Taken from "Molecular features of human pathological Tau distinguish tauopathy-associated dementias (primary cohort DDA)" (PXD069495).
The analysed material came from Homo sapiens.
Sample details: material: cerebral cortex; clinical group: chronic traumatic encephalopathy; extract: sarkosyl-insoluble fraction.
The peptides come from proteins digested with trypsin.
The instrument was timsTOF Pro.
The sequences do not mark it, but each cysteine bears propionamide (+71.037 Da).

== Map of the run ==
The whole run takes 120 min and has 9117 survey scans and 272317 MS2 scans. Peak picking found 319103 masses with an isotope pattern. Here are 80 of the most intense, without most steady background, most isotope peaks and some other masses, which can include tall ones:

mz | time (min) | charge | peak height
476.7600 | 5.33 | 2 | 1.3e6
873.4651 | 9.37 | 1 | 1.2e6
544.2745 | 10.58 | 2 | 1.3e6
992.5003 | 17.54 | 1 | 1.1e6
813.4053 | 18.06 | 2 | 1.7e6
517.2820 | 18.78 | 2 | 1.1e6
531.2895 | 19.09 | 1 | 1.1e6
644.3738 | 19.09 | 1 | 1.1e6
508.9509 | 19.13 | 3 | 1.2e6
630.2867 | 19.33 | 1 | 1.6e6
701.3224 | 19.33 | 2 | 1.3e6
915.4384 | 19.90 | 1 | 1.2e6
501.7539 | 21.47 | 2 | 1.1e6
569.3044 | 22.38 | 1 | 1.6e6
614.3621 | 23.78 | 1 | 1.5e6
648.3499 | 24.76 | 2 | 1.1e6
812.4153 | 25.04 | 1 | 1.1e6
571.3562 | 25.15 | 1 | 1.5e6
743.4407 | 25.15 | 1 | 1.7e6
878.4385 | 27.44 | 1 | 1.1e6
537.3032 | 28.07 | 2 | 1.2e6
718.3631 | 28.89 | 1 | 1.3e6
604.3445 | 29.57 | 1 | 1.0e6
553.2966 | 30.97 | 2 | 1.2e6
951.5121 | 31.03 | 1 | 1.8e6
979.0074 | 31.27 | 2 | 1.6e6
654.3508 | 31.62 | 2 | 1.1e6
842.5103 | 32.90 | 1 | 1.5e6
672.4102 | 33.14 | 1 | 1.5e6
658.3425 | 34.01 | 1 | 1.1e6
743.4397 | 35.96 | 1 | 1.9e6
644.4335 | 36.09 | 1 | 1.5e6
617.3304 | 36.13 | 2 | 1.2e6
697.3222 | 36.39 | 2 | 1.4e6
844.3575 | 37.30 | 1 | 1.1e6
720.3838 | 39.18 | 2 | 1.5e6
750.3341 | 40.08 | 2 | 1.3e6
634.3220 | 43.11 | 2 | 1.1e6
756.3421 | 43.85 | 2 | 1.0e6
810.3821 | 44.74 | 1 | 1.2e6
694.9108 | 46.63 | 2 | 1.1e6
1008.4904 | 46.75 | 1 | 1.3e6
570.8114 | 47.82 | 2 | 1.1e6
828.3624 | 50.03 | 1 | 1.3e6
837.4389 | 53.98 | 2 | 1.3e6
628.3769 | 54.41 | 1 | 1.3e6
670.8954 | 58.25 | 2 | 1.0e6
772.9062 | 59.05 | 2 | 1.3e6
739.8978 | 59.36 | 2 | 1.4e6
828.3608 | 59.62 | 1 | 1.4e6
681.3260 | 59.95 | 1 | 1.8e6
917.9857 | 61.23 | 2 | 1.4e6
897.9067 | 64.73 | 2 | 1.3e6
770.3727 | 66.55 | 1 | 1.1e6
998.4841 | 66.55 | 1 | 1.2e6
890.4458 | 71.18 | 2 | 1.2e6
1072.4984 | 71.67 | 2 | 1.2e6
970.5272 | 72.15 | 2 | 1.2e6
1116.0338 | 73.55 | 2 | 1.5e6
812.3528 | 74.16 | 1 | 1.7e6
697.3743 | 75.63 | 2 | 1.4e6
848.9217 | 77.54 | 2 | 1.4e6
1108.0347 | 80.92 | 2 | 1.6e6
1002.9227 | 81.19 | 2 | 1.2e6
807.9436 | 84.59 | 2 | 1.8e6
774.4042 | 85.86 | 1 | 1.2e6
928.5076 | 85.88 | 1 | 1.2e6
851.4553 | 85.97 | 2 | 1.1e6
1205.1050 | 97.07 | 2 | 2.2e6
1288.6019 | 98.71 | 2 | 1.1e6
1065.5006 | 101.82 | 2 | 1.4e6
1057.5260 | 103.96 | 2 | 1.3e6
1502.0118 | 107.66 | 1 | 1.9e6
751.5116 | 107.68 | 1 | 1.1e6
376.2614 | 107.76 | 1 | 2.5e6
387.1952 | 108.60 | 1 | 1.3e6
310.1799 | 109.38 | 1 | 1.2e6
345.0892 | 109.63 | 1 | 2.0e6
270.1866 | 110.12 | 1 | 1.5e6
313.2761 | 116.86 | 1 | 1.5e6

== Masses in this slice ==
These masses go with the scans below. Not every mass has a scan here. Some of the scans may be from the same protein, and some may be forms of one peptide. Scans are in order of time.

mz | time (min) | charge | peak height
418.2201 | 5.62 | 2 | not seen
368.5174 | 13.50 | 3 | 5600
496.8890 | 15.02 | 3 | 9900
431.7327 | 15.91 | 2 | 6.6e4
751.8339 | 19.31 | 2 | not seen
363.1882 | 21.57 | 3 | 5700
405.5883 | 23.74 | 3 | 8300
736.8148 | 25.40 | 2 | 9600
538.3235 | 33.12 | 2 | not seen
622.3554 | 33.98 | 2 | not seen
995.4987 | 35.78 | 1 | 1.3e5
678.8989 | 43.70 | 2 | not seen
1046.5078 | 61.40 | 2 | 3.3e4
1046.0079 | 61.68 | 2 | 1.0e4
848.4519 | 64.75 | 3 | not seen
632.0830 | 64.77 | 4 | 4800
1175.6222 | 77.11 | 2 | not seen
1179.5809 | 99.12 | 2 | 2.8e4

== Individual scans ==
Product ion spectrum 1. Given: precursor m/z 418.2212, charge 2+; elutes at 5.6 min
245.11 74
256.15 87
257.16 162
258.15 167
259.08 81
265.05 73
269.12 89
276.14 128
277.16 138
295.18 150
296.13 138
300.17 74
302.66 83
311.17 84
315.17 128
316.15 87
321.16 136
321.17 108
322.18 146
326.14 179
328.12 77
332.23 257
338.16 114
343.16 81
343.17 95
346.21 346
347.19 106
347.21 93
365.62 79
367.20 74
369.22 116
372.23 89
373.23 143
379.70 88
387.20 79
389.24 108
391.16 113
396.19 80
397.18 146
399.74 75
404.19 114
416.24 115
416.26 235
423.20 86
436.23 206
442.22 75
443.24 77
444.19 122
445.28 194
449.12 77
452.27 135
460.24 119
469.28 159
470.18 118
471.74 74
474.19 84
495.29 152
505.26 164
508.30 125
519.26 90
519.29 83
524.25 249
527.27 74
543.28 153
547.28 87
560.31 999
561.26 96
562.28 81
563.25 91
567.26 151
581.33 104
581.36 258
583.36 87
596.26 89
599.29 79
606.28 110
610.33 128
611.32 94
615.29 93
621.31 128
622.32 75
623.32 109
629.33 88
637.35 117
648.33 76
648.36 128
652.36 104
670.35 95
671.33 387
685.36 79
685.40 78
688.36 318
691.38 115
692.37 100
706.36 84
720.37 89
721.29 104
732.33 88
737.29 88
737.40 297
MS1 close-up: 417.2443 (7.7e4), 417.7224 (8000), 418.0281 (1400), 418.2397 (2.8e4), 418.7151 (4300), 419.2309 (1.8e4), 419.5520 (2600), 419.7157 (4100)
Best hit: FQDVAQK (confidence 95%)
Source protein: Arf-GAP with GTPase, ANK repeat and PH domain-containing protein 3 (AGAP3, Q96P47) (or a close relative)
Peak labels:
- 346.21: y3
- 445.28: y4
- 560.31: y5
- 688.36: y6
- 276.14: b2
- 391.16: b3
- 561.26: b5
- 257.16: y2-H2O
- 258.15: y2-NH3
- 543.28: y5-NH3
- 670.35: y6-H2O
- 671.33: y6-NH3
- 343.16: internal QDV

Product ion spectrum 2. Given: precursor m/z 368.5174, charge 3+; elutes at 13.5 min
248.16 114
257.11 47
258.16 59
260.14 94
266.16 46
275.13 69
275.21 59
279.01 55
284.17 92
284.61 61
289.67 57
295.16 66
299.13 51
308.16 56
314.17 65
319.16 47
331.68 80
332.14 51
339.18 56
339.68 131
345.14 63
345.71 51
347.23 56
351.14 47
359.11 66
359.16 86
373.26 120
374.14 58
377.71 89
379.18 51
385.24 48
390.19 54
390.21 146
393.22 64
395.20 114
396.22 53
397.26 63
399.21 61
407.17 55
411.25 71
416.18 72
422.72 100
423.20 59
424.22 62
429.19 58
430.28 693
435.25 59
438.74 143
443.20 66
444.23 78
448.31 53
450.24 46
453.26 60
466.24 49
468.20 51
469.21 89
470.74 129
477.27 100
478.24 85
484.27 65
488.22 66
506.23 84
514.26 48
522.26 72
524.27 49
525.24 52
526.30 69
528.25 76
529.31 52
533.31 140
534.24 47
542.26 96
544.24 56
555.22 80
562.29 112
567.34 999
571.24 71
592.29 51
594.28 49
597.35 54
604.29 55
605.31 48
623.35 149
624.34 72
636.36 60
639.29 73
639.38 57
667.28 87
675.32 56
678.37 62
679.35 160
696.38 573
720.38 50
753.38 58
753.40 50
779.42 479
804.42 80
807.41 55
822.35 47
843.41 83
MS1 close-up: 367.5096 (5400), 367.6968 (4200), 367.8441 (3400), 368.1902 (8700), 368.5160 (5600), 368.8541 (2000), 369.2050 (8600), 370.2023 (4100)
Best hit: YPM[Oxidation]EHGVVR (confidence 99%)
Source protein: Beta-centractin (ACTR1B, P42025)
Peak labels:
- 373.26: y3
- 430.28: y4
- 567.34: y5
- 284.17: y5²⁺
- 696.38: y6
- 843.41: y7
- 470.74: y8²⁺
- 678.37: y6-H2O
- 679.35: y6-NH3
- 339.68: y6-H2O²⁺
- 779.42: y7-CH4SO
- 438.74: y8-CH4SO²⁺
- 667.28: b6-CH4SO
- 393.22: internal HGVV

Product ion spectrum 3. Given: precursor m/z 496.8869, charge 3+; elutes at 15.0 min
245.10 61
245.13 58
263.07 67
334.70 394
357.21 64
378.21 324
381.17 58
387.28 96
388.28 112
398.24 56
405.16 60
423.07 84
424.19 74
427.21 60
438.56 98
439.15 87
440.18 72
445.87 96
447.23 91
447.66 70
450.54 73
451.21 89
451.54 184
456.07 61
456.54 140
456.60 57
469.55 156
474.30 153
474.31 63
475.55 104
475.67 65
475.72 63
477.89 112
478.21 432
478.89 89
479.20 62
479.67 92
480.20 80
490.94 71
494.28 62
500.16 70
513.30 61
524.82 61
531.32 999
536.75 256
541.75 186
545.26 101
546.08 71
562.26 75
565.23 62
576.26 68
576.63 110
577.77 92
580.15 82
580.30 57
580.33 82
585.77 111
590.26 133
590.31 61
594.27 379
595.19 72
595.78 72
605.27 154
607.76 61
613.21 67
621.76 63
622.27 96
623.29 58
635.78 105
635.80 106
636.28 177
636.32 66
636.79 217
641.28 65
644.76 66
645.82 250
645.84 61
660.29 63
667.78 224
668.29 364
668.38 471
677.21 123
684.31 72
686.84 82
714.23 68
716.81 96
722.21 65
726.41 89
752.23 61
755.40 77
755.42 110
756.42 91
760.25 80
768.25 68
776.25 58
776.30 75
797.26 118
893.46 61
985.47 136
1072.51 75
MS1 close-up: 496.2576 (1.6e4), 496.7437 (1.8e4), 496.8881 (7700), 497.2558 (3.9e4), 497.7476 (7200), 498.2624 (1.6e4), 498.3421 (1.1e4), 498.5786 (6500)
Best hit: GPM[Oxidation]DSDDSHGSVLR (confidence 99%)
Source protein: ATP-dependent (S)-NAD(P)H-hydrate dehydratase (NAXD, Q8IW45)
Peak labels:
- 387.28: y3
- 474.30: y4
- 531.32: y5
- 668.38: y6
- 334.70: y6²⁺
- 755.42: y7
- 378.21: y7²⁺
- 985.47: y9
- 1072.51: y10
- 536.75: y10²⁺
- 594.27: y11²⁺
- 667.78: y12²⁺
- 479.67: b9²⁺
- 427.21: y8-NH3²⁺
- 440.18: b5-CH4SO
- 475.55: prec-CH4SO³⁺
- 677.21: internal PM[Oxidation]DSDD

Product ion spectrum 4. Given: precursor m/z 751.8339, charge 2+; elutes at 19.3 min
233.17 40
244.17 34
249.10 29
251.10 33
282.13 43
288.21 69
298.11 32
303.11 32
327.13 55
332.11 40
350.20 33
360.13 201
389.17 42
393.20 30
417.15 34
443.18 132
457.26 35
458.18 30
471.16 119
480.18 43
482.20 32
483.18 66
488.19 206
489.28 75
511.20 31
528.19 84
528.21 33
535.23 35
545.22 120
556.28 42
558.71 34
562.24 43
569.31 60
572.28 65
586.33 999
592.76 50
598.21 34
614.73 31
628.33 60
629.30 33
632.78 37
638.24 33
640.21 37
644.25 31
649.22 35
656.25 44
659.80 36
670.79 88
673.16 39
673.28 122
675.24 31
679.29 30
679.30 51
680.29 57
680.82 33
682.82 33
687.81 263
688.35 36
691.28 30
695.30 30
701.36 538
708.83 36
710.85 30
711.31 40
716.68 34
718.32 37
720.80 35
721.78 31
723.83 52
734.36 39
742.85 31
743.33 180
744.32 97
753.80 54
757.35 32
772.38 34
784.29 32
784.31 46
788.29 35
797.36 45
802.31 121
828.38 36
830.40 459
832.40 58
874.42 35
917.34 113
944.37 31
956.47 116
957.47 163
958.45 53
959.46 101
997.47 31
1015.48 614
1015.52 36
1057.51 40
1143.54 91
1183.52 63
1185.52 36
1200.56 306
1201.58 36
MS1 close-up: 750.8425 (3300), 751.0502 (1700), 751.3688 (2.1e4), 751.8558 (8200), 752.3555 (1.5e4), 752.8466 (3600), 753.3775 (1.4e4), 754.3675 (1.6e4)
Best hit: GACGQGQEDPNSLR (confidence 99%)
Source protein: Serine protease HTRA1 (HTRA1, Q92743)
Peak labels:
- 288.21: y2
- 489.28: y4
- 586.33: y5
- 701.36: y6
- 830.40: y7
- 958.45: y8
- 1015.48: y9
- 1143.54: y10
- 572.28: y10²⁺
- 1200.56: y11
- 687.81: y12²⁺
- 303.11: b3
- 360.13: b4
- 488.19: b5
- 545.22: b6
- 673.28: b7
- 802.31: b8
- 917.34: b9
- 569.31: y5-NH3
- 997.47: y9-H2O
- 1183.52: y11-NH3
- 679.29: y12-NH3²⁺
- 471.16: b5-NH3
- 528.19: b6-NH3
- 656.25: b7-NH3
- 784.31: b8-H2O
- 743.33: prec-NH3²⁺
- 327.13: internal DPN
- 417.15: internal CGQG

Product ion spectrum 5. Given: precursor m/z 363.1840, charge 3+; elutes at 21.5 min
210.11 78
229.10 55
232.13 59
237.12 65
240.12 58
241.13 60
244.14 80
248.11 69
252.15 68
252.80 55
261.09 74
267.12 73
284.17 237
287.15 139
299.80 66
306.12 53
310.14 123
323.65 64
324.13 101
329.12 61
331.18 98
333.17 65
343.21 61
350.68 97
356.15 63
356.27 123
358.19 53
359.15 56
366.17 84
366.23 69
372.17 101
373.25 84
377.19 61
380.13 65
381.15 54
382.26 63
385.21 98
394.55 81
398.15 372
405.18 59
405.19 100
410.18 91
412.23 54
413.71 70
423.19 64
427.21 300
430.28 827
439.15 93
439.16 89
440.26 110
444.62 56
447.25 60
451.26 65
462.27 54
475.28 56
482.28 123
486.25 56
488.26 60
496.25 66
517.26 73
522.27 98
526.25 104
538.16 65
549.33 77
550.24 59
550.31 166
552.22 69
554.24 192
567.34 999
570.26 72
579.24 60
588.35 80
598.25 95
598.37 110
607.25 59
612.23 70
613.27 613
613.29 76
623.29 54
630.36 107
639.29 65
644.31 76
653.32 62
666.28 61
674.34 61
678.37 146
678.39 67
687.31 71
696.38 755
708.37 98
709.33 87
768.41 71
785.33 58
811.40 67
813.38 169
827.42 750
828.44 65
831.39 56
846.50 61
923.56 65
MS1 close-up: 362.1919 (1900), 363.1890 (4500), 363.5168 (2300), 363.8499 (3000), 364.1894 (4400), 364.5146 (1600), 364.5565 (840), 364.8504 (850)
Relative to scan 2, this peptide measures about 16.00 Da lighter. Recurring here: that scan's y3, y4, y5, y5²⁺ and y6. Shifted by that mass: that scan's y7 to 827.42.
Best hit: YPMEHGVVR (confidence 99%)
Source protein: Beta-centractin (ACTR1B, P42025)
Peak labels:
- 373.25: y3
- 430.28: y4
- 567.34: y5
- 284.17: y5²⁺
- 696.38: y6
- 827.42: y7
- 550.31: y5-NH3
- 678.37: y6-H2O
- 324.13: internal EHG

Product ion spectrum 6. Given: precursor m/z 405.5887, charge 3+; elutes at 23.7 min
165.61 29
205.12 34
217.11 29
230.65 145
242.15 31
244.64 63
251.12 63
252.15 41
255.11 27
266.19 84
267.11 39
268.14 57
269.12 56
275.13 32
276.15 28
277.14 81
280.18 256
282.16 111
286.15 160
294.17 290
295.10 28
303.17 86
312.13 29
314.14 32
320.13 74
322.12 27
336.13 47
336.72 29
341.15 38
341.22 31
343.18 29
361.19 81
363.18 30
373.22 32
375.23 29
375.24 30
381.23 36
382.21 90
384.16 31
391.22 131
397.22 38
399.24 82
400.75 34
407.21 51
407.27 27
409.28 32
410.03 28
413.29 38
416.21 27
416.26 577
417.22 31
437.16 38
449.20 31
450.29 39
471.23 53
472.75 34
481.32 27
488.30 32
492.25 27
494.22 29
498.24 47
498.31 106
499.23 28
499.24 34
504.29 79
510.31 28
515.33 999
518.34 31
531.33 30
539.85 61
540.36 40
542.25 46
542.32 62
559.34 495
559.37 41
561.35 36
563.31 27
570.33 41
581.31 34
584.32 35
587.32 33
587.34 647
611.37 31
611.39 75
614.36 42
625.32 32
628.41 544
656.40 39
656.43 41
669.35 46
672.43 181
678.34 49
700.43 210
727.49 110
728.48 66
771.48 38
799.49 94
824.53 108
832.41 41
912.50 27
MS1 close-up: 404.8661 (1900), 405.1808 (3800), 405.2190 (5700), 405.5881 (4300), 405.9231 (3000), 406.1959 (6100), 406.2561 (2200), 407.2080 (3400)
Best hit: HRPPVIVLQR (confidence 99%)
Source protein: Serine protease HTRA1 (HTRA1, Q92743)
Peak labels:
- 303.17: y2
- 416.26: y3
- 515.33: y4
- 628.41: y5
- 824.53: y7
- 294.17: b2
- 391.22: b3
- 244.64: b4²⁺
- 587.34: b5
- 700.43: b6
- 799.49: b7
- 286.15: y2-NH3
- 399.24: y3-NH3
- 498.31: y4-NH3
- 611.39: y5-NH3
- 276.15: b2-H2O
- 277.14: b2-NH3
- 559.34: a5
- 672.43: a6
- 242.15: internal LQ
- 341.22: internal VLQ
- 409.28: internal PVIV
- 450.29: internal RPPV

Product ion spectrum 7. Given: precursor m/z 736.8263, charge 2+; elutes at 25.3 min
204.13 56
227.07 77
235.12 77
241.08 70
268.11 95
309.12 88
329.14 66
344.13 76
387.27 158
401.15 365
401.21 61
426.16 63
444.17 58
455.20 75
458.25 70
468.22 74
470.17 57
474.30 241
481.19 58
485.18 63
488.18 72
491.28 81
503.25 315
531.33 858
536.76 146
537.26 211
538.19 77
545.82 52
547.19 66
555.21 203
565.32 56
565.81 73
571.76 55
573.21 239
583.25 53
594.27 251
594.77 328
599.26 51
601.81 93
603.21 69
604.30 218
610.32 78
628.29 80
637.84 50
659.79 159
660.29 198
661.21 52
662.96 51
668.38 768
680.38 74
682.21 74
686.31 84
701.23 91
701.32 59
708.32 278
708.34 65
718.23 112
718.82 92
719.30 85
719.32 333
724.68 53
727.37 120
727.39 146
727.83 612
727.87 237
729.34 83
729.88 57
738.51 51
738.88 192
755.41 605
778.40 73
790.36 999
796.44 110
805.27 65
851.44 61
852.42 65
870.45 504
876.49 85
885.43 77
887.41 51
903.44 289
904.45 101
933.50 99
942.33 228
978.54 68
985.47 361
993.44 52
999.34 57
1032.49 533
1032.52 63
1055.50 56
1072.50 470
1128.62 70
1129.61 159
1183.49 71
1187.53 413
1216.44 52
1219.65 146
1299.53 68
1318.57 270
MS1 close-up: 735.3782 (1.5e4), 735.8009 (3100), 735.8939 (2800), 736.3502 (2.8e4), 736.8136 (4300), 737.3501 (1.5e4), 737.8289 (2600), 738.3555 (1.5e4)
Relative to scan 3, the neutral mass is about 16.00 Da lighter. The peaks in common include that scan's y4, y5, y6, y7, y9, y10, y10²⁺ and y11²⁺. Moved by the same mass, divided by the ion's charge: scan 3's y12²⁺ to 659.79.
Best hit: GPMDSDDSHGSVLR (confidence 99%)
Source protein: ATP-dependent (S)-NAD(P)H-hydrate dehydratase (NAXD, Q8IW45)
Peak labels:
- 387.27: y3
- 474.30: y4
- 531.33: y5
- 668.38: y6
- 755.41: y7
- 870.45: y8
- 985.47: y9
- 1072.50: y10
- 536.76: y10²⁺
- 1187.53: y11
- 594.27: y11²⁺
- 1318.57: y12
- 659.79: y12²⁺
- 708.32: y13²⁺
- 401.15: b4
- 488.18: b5
- 603.21: b6
- 718.23: b7
- 805.27: b8
- 942.33: b9
- 999.34: b10
- 852.42: y8-H2O
- 268.11: b3-H2O
- 470.17: b5-H2O
- 727.83: prec-H2O²⁺
- 344.13: internal PMD
- 661.21: internal PMDSDD
- 594.77: y11²⁺ isotope
- 660.29: y12²⁺ isotope

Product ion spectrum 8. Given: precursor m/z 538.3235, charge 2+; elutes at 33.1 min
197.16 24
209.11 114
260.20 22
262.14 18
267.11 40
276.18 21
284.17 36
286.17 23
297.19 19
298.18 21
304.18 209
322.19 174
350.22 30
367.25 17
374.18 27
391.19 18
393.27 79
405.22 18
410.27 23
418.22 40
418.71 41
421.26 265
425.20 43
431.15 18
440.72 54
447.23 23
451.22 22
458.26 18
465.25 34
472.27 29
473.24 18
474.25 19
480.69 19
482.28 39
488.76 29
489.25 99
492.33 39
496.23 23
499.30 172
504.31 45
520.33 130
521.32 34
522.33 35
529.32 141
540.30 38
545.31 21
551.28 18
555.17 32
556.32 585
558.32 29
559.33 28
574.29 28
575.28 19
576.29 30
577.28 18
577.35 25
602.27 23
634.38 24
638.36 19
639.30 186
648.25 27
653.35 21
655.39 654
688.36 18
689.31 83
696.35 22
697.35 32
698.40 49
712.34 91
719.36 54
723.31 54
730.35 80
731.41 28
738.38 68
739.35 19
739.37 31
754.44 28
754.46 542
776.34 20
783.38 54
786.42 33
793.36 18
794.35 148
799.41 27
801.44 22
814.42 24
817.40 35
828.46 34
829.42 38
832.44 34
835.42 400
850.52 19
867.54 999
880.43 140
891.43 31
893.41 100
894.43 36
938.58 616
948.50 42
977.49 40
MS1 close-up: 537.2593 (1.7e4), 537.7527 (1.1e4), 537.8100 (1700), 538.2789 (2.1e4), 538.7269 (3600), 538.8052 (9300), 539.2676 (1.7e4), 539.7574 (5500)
Best hit: HALVVGPGLGR (confidence 99%)
Source protein: ATP-dependent (S)-NAD(P)H-hydrate dehydratase (NAXD, Q8IW45)
Peak labels:
- 499.30: y5
- 556.32: y6
- 655.39: y7
- 754.46: y8
- 867.54: y9
- 938.58: y10
- 209.11: b2
- 322.19: b3
- 421.26: b4
- 520.33: b5
- 577.35: b6
- 482.28: y5-NH3
- 638.36: y7-NH3
- 850.52: y9-NH3
- 304.18: b3-H2O
- 559.33: b6-H2O
- 393.27: a4
- 529.32: prec-H2O²⁺

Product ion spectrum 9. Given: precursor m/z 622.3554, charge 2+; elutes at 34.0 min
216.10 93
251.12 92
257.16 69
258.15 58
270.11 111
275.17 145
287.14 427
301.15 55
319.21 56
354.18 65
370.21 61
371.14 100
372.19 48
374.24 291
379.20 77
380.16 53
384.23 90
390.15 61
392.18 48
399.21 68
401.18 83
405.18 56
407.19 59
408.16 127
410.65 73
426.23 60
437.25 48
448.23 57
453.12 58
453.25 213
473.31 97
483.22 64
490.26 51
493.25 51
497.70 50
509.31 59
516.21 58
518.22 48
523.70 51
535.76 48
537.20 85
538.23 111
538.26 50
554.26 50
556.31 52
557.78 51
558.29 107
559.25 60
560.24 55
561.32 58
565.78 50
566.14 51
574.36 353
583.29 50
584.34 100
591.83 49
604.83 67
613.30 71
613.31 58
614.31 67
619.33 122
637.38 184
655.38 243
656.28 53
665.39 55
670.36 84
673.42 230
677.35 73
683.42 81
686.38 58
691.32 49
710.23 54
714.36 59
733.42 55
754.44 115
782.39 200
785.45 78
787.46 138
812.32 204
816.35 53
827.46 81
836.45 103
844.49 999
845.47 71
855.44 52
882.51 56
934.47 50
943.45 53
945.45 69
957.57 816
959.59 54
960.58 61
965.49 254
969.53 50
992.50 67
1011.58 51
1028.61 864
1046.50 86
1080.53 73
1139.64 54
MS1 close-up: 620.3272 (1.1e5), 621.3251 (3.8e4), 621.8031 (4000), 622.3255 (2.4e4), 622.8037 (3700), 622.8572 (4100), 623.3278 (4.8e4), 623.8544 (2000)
Best hit: SQALGNVTVVQK (confidence 99%)
Source protein: ATP-dependent (S)-NAD(P)H-hydrate dehydratase (NAXD, Q8IW45)
Peak labels:
- 275.17: y2
- 374.24: y3
- 473.31: y4
- 574.36: y5
- 673.42: y6
- 787.46: y7
- 844.49: y8
- 957.57: y9
- 1028.61: y10
- 216.10: b2
- 287.14: b3
- 670.36: b7
- 969.53: b10
- 257.16: y2-H2O
- 258.15: y2-NH3
- 827.46: y8-NH3
- 1011.58: y10-NH3
- 1139.64: y11-NH3
- 270.11: b3-NH3
- 554.26: b6-NH3
- 372.19: internal GNVT
- 384.23: internal LGNV

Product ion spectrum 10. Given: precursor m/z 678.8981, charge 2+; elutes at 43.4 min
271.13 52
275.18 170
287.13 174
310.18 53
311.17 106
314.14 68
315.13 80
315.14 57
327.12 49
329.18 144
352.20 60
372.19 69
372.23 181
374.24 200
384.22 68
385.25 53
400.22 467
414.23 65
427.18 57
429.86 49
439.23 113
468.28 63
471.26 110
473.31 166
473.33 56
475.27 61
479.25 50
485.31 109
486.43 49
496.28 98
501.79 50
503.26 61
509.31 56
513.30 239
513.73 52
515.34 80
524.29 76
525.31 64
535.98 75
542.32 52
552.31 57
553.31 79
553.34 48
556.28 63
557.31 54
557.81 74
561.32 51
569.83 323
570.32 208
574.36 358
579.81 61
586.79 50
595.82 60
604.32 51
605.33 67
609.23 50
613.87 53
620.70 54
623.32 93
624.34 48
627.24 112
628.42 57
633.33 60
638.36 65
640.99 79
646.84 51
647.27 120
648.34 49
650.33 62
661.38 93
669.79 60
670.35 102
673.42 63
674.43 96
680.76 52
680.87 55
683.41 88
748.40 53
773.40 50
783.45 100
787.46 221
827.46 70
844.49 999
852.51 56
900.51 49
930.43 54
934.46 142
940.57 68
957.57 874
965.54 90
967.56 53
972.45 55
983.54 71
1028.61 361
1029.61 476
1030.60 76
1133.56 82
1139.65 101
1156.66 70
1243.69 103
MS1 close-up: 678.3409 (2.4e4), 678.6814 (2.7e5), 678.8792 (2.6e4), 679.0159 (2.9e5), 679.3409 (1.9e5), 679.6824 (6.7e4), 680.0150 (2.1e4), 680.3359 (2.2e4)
Against scan 9, the neutral mass is about 113.09 Da heavier. The peaks in common include that scan's y3, y4, y5, y6, y7, y8, y9 and y10. Moved by the same mass: that scan's b2 to 329.18 (b3 here), b3 to 400.22 (b4 here), b7 to 783.45 (b8 here).
Best hit: LSQALGNVTVVQK (confidence 99%)
Source protein: ATP-dependent (S)-NAD(P)H-hydrate dehydratase (NAXD, Q8IW45)
Peak labels:
- 374.24: y3
- 473.31: y4
- 574.36: y5
- 673.42: y6
- 787.46: y7
- 844.49: y8
- 957.57: y9
- 1028.61: y10
- 1156.66: y11
- 1243.69: y12
- 329.18: b3
- 400.22: b4
- 513.30: b5
- 570.32: b6
- 783.45: b8
- 983.54: b10
- 827.46: y8-NH3
- 414.23: y8-NH3²⁺
- 1139.65: y11-NH3
- 569.83: y11-H2O²⁺
- 311.17: b3-H2O
- 496.28: b5-NH3
- 552.31: b6-H2O
- 553.31: b6-NH3
- 965.54: b10-H2O
- 372.23: a4
- 485.31: a5
- 287.13: internal SQA
- 384.22: internal LGNV

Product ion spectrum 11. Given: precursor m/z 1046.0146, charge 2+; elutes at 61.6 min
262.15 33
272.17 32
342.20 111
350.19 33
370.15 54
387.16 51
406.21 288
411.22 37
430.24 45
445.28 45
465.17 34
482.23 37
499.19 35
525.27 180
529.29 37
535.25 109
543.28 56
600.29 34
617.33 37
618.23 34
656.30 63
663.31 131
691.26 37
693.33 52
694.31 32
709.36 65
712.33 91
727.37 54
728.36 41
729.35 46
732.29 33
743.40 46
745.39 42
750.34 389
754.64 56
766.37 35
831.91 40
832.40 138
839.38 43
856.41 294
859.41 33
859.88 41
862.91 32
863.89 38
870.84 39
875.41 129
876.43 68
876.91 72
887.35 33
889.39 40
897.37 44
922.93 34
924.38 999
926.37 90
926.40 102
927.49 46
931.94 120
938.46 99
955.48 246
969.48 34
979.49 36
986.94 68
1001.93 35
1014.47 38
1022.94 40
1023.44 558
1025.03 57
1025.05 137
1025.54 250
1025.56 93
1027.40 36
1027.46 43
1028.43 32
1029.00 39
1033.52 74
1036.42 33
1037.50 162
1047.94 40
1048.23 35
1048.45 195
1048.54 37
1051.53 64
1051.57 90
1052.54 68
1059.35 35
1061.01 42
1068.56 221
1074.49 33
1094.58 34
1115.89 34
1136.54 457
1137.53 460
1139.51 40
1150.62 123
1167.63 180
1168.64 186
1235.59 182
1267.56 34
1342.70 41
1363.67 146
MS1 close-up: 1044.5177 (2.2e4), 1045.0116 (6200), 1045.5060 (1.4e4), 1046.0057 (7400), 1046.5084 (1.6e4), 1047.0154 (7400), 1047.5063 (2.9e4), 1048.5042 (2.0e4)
Best hit: DILSNGQQVLVCSQEGSSR (confidence 99%)
Source protein: ATP-dependent (S)-NAD(P)H-hydrate dehydratase (NAXD, Q8IW45)
Peak labels:
- 262.15: y2
- 406.21: y4
- 535.25: y5
- 663.31: y6
- 750.34: y7
- 924.38: y8
- 1023.44: y9
- 1136.54: y10
- 1235.59: y11
- 1363.67: y12
- 831.91: y15²⁺
- 875.41: y16²⁺
- 931.94: y17²⁺
- 342.20: b3
- 543.28: b5
- 600.29: b6
- 728.36: b7
- 856.41: b8
- 955.48: b9
- 1068.56: b10
- 1167.63: b11
- 766.37: y14-NH3²⁺
- 922.93: y17-H2O²⁺
- 979.49: y18-H2O²⁺
- 411.22: b4-H2O
- 525.27: b5-H2O
- 839.38: b8-NH3
- 938.46: b9-NH3
- 1051.53: b10-NH3
- 1150.62: b11-NH3
- 927.49: a9
- 1037.50: prec-NH3²⁺
- 387.16: internal SNGQ
- 1052.54: b10-NH3 isotope
- 1137.53: y10 isotope
- 1168.64: b11 isotope

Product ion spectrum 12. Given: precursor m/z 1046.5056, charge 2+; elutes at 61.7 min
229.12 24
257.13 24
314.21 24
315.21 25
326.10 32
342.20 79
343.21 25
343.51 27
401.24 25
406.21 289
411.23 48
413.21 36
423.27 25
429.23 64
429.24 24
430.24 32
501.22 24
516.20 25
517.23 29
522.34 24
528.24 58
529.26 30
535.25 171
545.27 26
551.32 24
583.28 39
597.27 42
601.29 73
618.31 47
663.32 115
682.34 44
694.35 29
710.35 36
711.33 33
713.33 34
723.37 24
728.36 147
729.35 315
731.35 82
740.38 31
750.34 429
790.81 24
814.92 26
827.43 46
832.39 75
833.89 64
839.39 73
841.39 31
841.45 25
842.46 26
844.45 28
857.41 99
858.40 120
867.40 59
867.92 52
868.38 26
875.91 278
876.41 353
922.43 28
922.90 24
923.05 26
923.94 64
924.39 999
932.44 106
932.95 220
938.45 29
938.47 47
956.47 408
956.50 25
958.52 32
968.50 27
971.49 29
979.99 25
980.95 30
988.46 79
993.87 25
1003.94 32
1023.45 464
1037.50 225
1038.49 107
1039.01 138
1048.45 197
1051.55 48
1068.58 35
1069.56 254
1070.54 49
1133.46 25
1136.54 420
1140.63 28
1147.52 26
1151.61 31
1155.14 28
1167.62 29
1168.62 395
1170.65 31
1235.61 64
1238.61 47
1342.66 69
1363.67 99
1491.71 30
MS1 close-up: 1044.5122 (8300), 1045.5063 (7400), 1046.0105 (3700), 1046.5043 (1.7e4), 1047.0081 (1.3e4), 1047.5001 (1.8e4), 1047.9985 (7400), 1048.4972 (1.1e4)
Against scan 11, this peptide measures about 0.98 Da heavier. Recurring here: scan 11's y5, y6, y7, y8, y9, y10, y11 and y12. Shifted by that mass: scan 11's b7 to 729.35, b8 to 857.41, b9 to 956.47, b10 to 1069.56, b11 to 1168.62.
Best hit: DILSN[Deamidated]GQQVLVCSQEGSSR (confidence 98%)
Source protein: ATP-dependent (S)-NAD(P)H-hydrate dehydratase (NAXD, Q8IW45)
Peak labels:
- 406.21: y4
- 535.25: y5
- 663.32: y6
- 750.34: y7
- 924.39: y8
- 1023.45: y9
- 1136.54: y10
- 1235.61: y11
- 618.31: y11²⁺
- 1363.67: y12
- 682.34: y12²⁺
- 1491.71: y13
- 832.39: y15²⁺
- 875.91: y16²⁺
- 932.44: y17²⁺
- 229.12: b2
- 342.20: b3
- 429.23: b4
- 601.29: b6
- 729.35: b7
- 857.41: b8
- 956.47: b9
- 1069.56: b10
- 1168.62: b11
- 1342.66: b12
- 517.23: y5-H2O
- 867.40: y16-NH3²⁺
- 923.94: y17-NH3²⁺
- 979.99: y18-H2O²⁺
- 411.23: b4-H2O
- 583.28: b6-H2O
- 711.33: b7-H2O
- 839.39: b8-H2O
- 938.47: b9-H2O
- 1051.55: b10-H2O
- 1151.61: b11-NH3
- 314.21: a3
- 401.24: a4
- 1140.63: a11
- 1037.50: prec-H2O²⁺
- 413.21: internal GQQV
- 876.41: y16²⁺ isotope
- 932.95: y17²⁺ isotope

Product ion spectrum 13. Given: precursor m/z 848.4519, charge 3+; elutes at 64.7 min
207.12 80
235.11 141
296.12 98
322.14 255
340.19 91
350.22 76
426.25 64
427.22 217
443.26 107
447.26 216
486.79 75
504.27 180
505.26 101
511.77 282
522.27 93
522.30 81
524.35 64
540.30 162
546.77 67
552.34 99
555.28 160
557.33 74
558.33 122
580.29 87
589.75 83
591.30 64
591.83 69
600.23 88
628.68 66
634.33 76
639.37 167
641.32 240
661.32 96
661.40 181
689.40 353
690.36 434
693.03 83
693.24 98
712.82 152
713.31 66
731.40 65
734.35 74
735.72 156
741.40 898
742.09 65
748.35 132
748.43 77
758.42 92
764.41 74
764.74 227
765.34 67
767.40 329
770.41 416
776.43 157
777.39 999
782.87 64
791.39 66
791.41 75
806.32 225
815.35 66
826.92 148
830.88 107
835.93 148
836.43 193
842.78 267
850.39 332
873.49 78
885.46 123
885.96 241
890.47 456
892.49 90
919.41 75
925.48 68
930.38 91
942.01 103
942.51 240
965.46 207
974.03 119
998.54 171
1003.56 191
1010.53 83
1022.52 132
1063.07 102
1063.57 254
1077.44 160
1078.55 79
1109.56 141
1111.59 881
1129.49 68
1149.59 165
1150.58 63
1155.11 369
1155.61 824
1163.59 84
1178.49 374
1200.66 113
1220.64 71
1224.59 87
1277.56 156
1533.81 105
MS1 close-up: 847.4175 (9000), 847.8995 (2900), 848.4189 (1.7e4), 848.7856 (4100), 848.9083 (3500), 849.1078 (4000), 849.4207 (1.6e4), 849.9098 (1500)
Best hit: AYSPELIVHPVLDSPNAVHEVEK (confidence 99%)
Source protein: ATP-dependent (S)-NAD(P)H-hydrate dehydratase (NAXD, Q8IW45)
Peak labels:
- 504.27: y4
- 641.32: y5
- 925.48: y8
- 1022.52: y9
- 511.77: y9²⁺
- 1109.56: y10
- 555.28: y10²⁺
- 1224.59: y11
- 1533.81: y14
- 767.40: y14²⁺
- 835.93: y15²⁺
- 885.46: y16²⁺
- 942.01: y17²⁺
- 998.54: y18²⁺
- 1063.07: y19²⁺
- 1111.59: y20²⁺
- 741.40: y20³⁺
- 1155.11: y21²⁺
- 770.41: y21³⁺
- 235.11: b2
- 322.14: b3
- 661.32: b6
- 873.49: b8
- 1010.53: b9
- 546.77: y10-NH3²⁺
- 826.92: y15-H2O²⁺
- 207.12: a2
- 842.78: prec-NH3³⁺
- 340.19: internal PEL
- 350.22: internal IVH
- 427.22: internal SPEL
- 552.34: internal PELIV
- 689.40: internal PELIVH
- 836.43: y15²⁺ isotope
- 885.96: y16²⁺ isotope
- 1063.57: y19²⁺ isotope
- 1155.61: y21²⁺ isotope

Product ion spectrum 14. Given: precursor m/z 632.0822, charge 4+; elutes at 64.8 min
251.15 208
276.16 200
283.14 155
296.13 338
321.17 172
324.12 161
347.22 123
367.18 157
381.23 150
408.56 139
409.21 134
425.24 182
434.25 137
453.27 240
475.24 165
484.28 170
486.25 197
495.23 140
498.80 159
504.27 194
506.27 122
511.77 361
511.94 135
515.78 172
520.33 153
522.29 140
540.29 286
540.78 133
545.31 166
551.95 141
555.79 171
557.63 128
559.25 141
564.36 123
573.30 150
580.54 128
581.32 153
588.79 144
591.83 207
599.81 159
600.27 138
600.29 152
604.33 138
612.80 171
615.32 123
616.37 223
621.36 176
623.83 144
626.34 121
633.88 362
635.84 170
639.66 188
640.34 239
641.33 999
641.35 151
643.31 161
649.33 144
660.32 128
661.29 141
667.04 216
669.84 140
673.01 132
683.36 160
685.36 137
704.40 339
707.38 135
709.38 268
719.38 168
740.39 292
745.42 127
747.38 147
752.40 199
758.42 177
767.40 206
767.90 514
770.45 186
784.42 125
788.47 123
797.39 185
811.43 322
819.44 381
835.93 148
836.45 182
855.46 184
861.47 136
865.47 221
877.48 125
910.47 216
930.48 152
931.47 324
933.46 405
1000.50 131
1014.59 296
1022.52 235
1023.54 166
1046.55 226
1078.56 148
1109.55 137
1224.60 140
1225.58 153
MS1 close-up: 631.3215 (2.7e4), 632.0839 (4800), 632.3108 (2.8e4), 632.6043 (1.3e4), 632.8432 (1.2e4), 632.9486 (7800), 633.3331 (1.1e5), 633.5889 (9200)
Relative to scan 13, the neutral mass is about 18.03 Da lighter. Shared peaks include that scan's y4, y5, y9, y9²⁺, y10, y11, y14²⁺ and y15²⁺. Moved by the same mass: scan 13's b8 to 855.46.
Best hit: AYS[Dehydrated]PELIVHPVLDSPNAVHEVEK (confidence 50%) / AYSPE[Dehydrated]LIVHPVLDSPNAVHEVEK (confidence 35%)
Source protein: ATP-dependent (S)-NAD(P)H-hydrate dehydratase (NAXD, Q8IW45)
Peak labels (first sequence):
- 276.16: y2
- 504.27: y4
- 641.33: y5
- 321.17: y5²⁺
- 740.39: y6
- 811.43: y7
- 1022.52: y9
- 511.77: y9²⁺
- 1109.55: y10
- 1224.60: y11
- 612.80: y11²⁺
- 767.40: y14²⁺
- 511.94: y14³⁺
- 835.93: y15²⁺
- 557.63: y15³⁺
- 643.31: b6
- 855.46: b8
- 752.40: b14²⁺
- 486.25: y4-H2O
- 660.32: y12-H2O²⁺
- 615.32: a6
- 283.14: internal PNA
- 296.13: internal S[Dehydrated]PE
- 425.24: internal PVLD
- 453.27: internal PELI

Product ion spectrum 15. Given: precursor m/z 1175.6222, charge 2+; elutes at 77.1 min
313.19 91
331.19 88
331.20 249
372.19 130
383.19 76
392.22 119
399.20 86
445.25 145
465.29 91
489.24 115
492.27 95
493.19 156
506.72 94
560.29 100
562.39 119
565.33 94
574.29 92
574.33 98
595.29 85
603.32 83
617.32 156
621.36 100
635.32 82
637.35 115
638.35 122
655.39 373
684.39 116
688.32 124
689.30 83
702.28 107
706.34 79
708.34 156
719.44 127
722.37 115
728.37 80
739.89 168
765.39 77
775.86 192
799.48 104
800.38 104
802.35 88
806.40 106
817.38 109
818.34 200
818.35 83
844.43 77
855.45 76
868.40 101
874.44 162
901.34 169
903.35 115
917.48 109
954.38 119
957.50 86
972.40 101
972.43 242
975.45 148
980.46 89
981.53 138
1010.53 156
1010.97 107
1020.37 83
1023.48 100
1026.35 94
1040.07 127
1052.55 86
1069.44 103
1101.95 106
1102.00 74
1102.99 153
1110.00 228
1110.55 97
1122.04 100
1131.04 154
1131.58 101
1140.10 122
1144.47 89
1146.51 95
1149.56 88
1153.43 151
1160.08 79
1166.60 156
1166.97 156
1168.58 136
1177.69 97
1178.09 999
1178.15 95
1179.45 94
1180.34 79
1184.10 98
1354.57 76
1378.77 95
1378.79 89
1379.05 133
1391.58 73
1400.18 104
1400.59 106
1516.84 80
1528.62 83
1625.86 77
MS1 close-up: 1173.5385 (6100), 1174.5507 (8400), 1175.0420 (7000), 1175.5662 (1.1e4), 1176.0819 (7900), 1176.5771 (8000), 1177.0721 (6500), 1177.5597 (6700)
Best hit: LQTFSEEHPVLLTEAPLNPSK (confidence 70%)
Source protein: Beta-centractin (ACTR1B, P42025), if the peptide is right
Peak labels:
- 331.19: y3
- 445.25: y4
- 655.39: y6
- 855.45: y8
- 1378.79: y13
- 706.34: b6
- 972.43: b8
- 1168.58: b10
- 1010.53: b18²⁺
- 313.19: y3-H2O
- 637.35: y6-H2O
- 638.35: y6-NH3
- 1052.55: y10-NH3
- 1110.55: y20-NH3²⁺
- 688.32: b6-H2O
- 689.30: b6-NH3
- 817.38: b7-H2O
- 818.35: b7-NH3
- 739.89: b13-NH3²⁺
- 1166.60: prec-H2O²⁺

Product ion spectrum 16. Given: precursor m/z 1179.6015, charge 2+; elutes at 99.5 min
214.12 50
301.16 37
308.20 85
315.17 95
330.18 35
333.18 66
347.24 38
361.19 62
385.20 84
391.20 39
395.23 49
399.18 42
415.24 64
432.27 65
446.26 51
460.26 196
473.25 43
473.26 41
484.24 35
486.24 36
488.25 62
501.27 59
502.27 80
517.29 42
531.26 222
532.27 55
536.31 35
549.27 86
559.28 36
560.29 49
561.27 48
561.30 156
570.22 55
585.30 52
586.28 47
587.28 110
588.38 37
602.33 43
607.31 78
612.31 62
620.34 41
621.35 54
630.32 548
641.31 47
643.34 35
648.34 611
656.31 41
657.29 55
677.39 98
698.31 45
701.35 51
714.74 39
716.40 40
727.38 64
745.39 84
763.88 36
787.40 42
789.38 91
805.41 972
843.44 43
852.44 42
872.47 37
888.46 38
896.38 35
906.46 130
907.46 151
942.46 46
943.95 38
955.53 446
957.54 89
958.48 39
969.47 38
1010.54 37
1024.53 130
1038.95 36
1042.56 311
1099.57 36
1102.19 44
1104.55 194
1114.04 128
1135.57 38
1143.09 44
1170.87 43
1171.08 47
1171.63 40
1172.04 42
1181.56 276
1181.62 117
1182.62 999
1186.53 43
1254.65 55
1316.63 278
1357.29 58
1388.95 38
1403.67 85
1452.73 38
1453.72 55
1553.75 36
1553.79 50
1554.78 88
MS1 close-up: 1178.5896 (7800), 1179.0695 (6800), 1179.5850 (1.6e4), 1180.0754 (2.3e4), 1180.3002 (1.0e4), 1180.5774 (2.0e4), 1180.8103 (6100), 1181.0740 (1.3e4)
Best hit: unassigned

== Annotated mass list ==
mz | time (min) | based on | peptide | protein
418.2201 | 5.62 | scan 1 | FQDVAQK | AGAP3 (or a close relative)
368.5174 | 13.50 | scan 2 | YPM[Oxidation]EHGVVR | ACTR1B
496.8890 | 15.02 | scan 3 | GPM[Oxidation]DSDDSHGSVLR | NAXD
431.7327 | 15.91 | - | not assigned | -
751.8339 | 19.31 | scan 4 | GACGQGQEDPNSLR | HTRA1
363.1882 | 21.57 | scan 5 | YPMEHGVVR | ACTR1B
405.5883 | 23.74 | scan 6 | HRPPVIVLQR | HTRA1
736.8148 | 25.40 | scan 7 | GPMDSDDSHGSVLR | NAXD
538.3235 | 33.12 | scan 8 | HALVVGPGLGR | NAXD
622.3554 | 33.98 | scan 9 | SQALGNVTVVQK | NAXD
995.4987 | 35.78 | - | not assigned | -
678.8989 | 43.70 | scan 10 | LSQALGNVTVVQK | NAXD
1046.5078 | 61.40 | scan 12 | DILSN[Deamidated]GQQVLVCSQEGSSR | NAXD
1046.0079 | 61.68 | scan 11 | DILSNGQQVLVCSQEGSSR | NAXD
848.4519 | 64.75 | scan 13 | AYSPELIVHPVLDSPNAVHEVEK | NAXD
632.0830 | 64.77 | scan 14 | AYS[Dehydrated]PELIVHPVLDSPNAVHEVEK (site uncertain) | NAXD
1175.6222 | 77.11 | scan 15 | LQTFSEEHPVLLTEAPLNPSK (uncertain) | ACTR1B, if the peptide is right
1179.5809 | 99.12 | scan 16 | not assigned | -

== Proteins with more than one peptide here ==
- Scans 3, 7, 8, 9, 10, 11, 12, 13 and 14: 6 peptides of ATP-dependent (S)-NAD(P)H-hydrate dehydratase (NAXD, Q8IW45). These scans cover residues 118-140, 146-156, 220-246 and 250-268 of its 347 residues.
- Scans 4 and 6: 2 peptides of Serine protease HTRA1 (HTRA1, Q92743). These scans cover residues 143-166 of its 480 residues.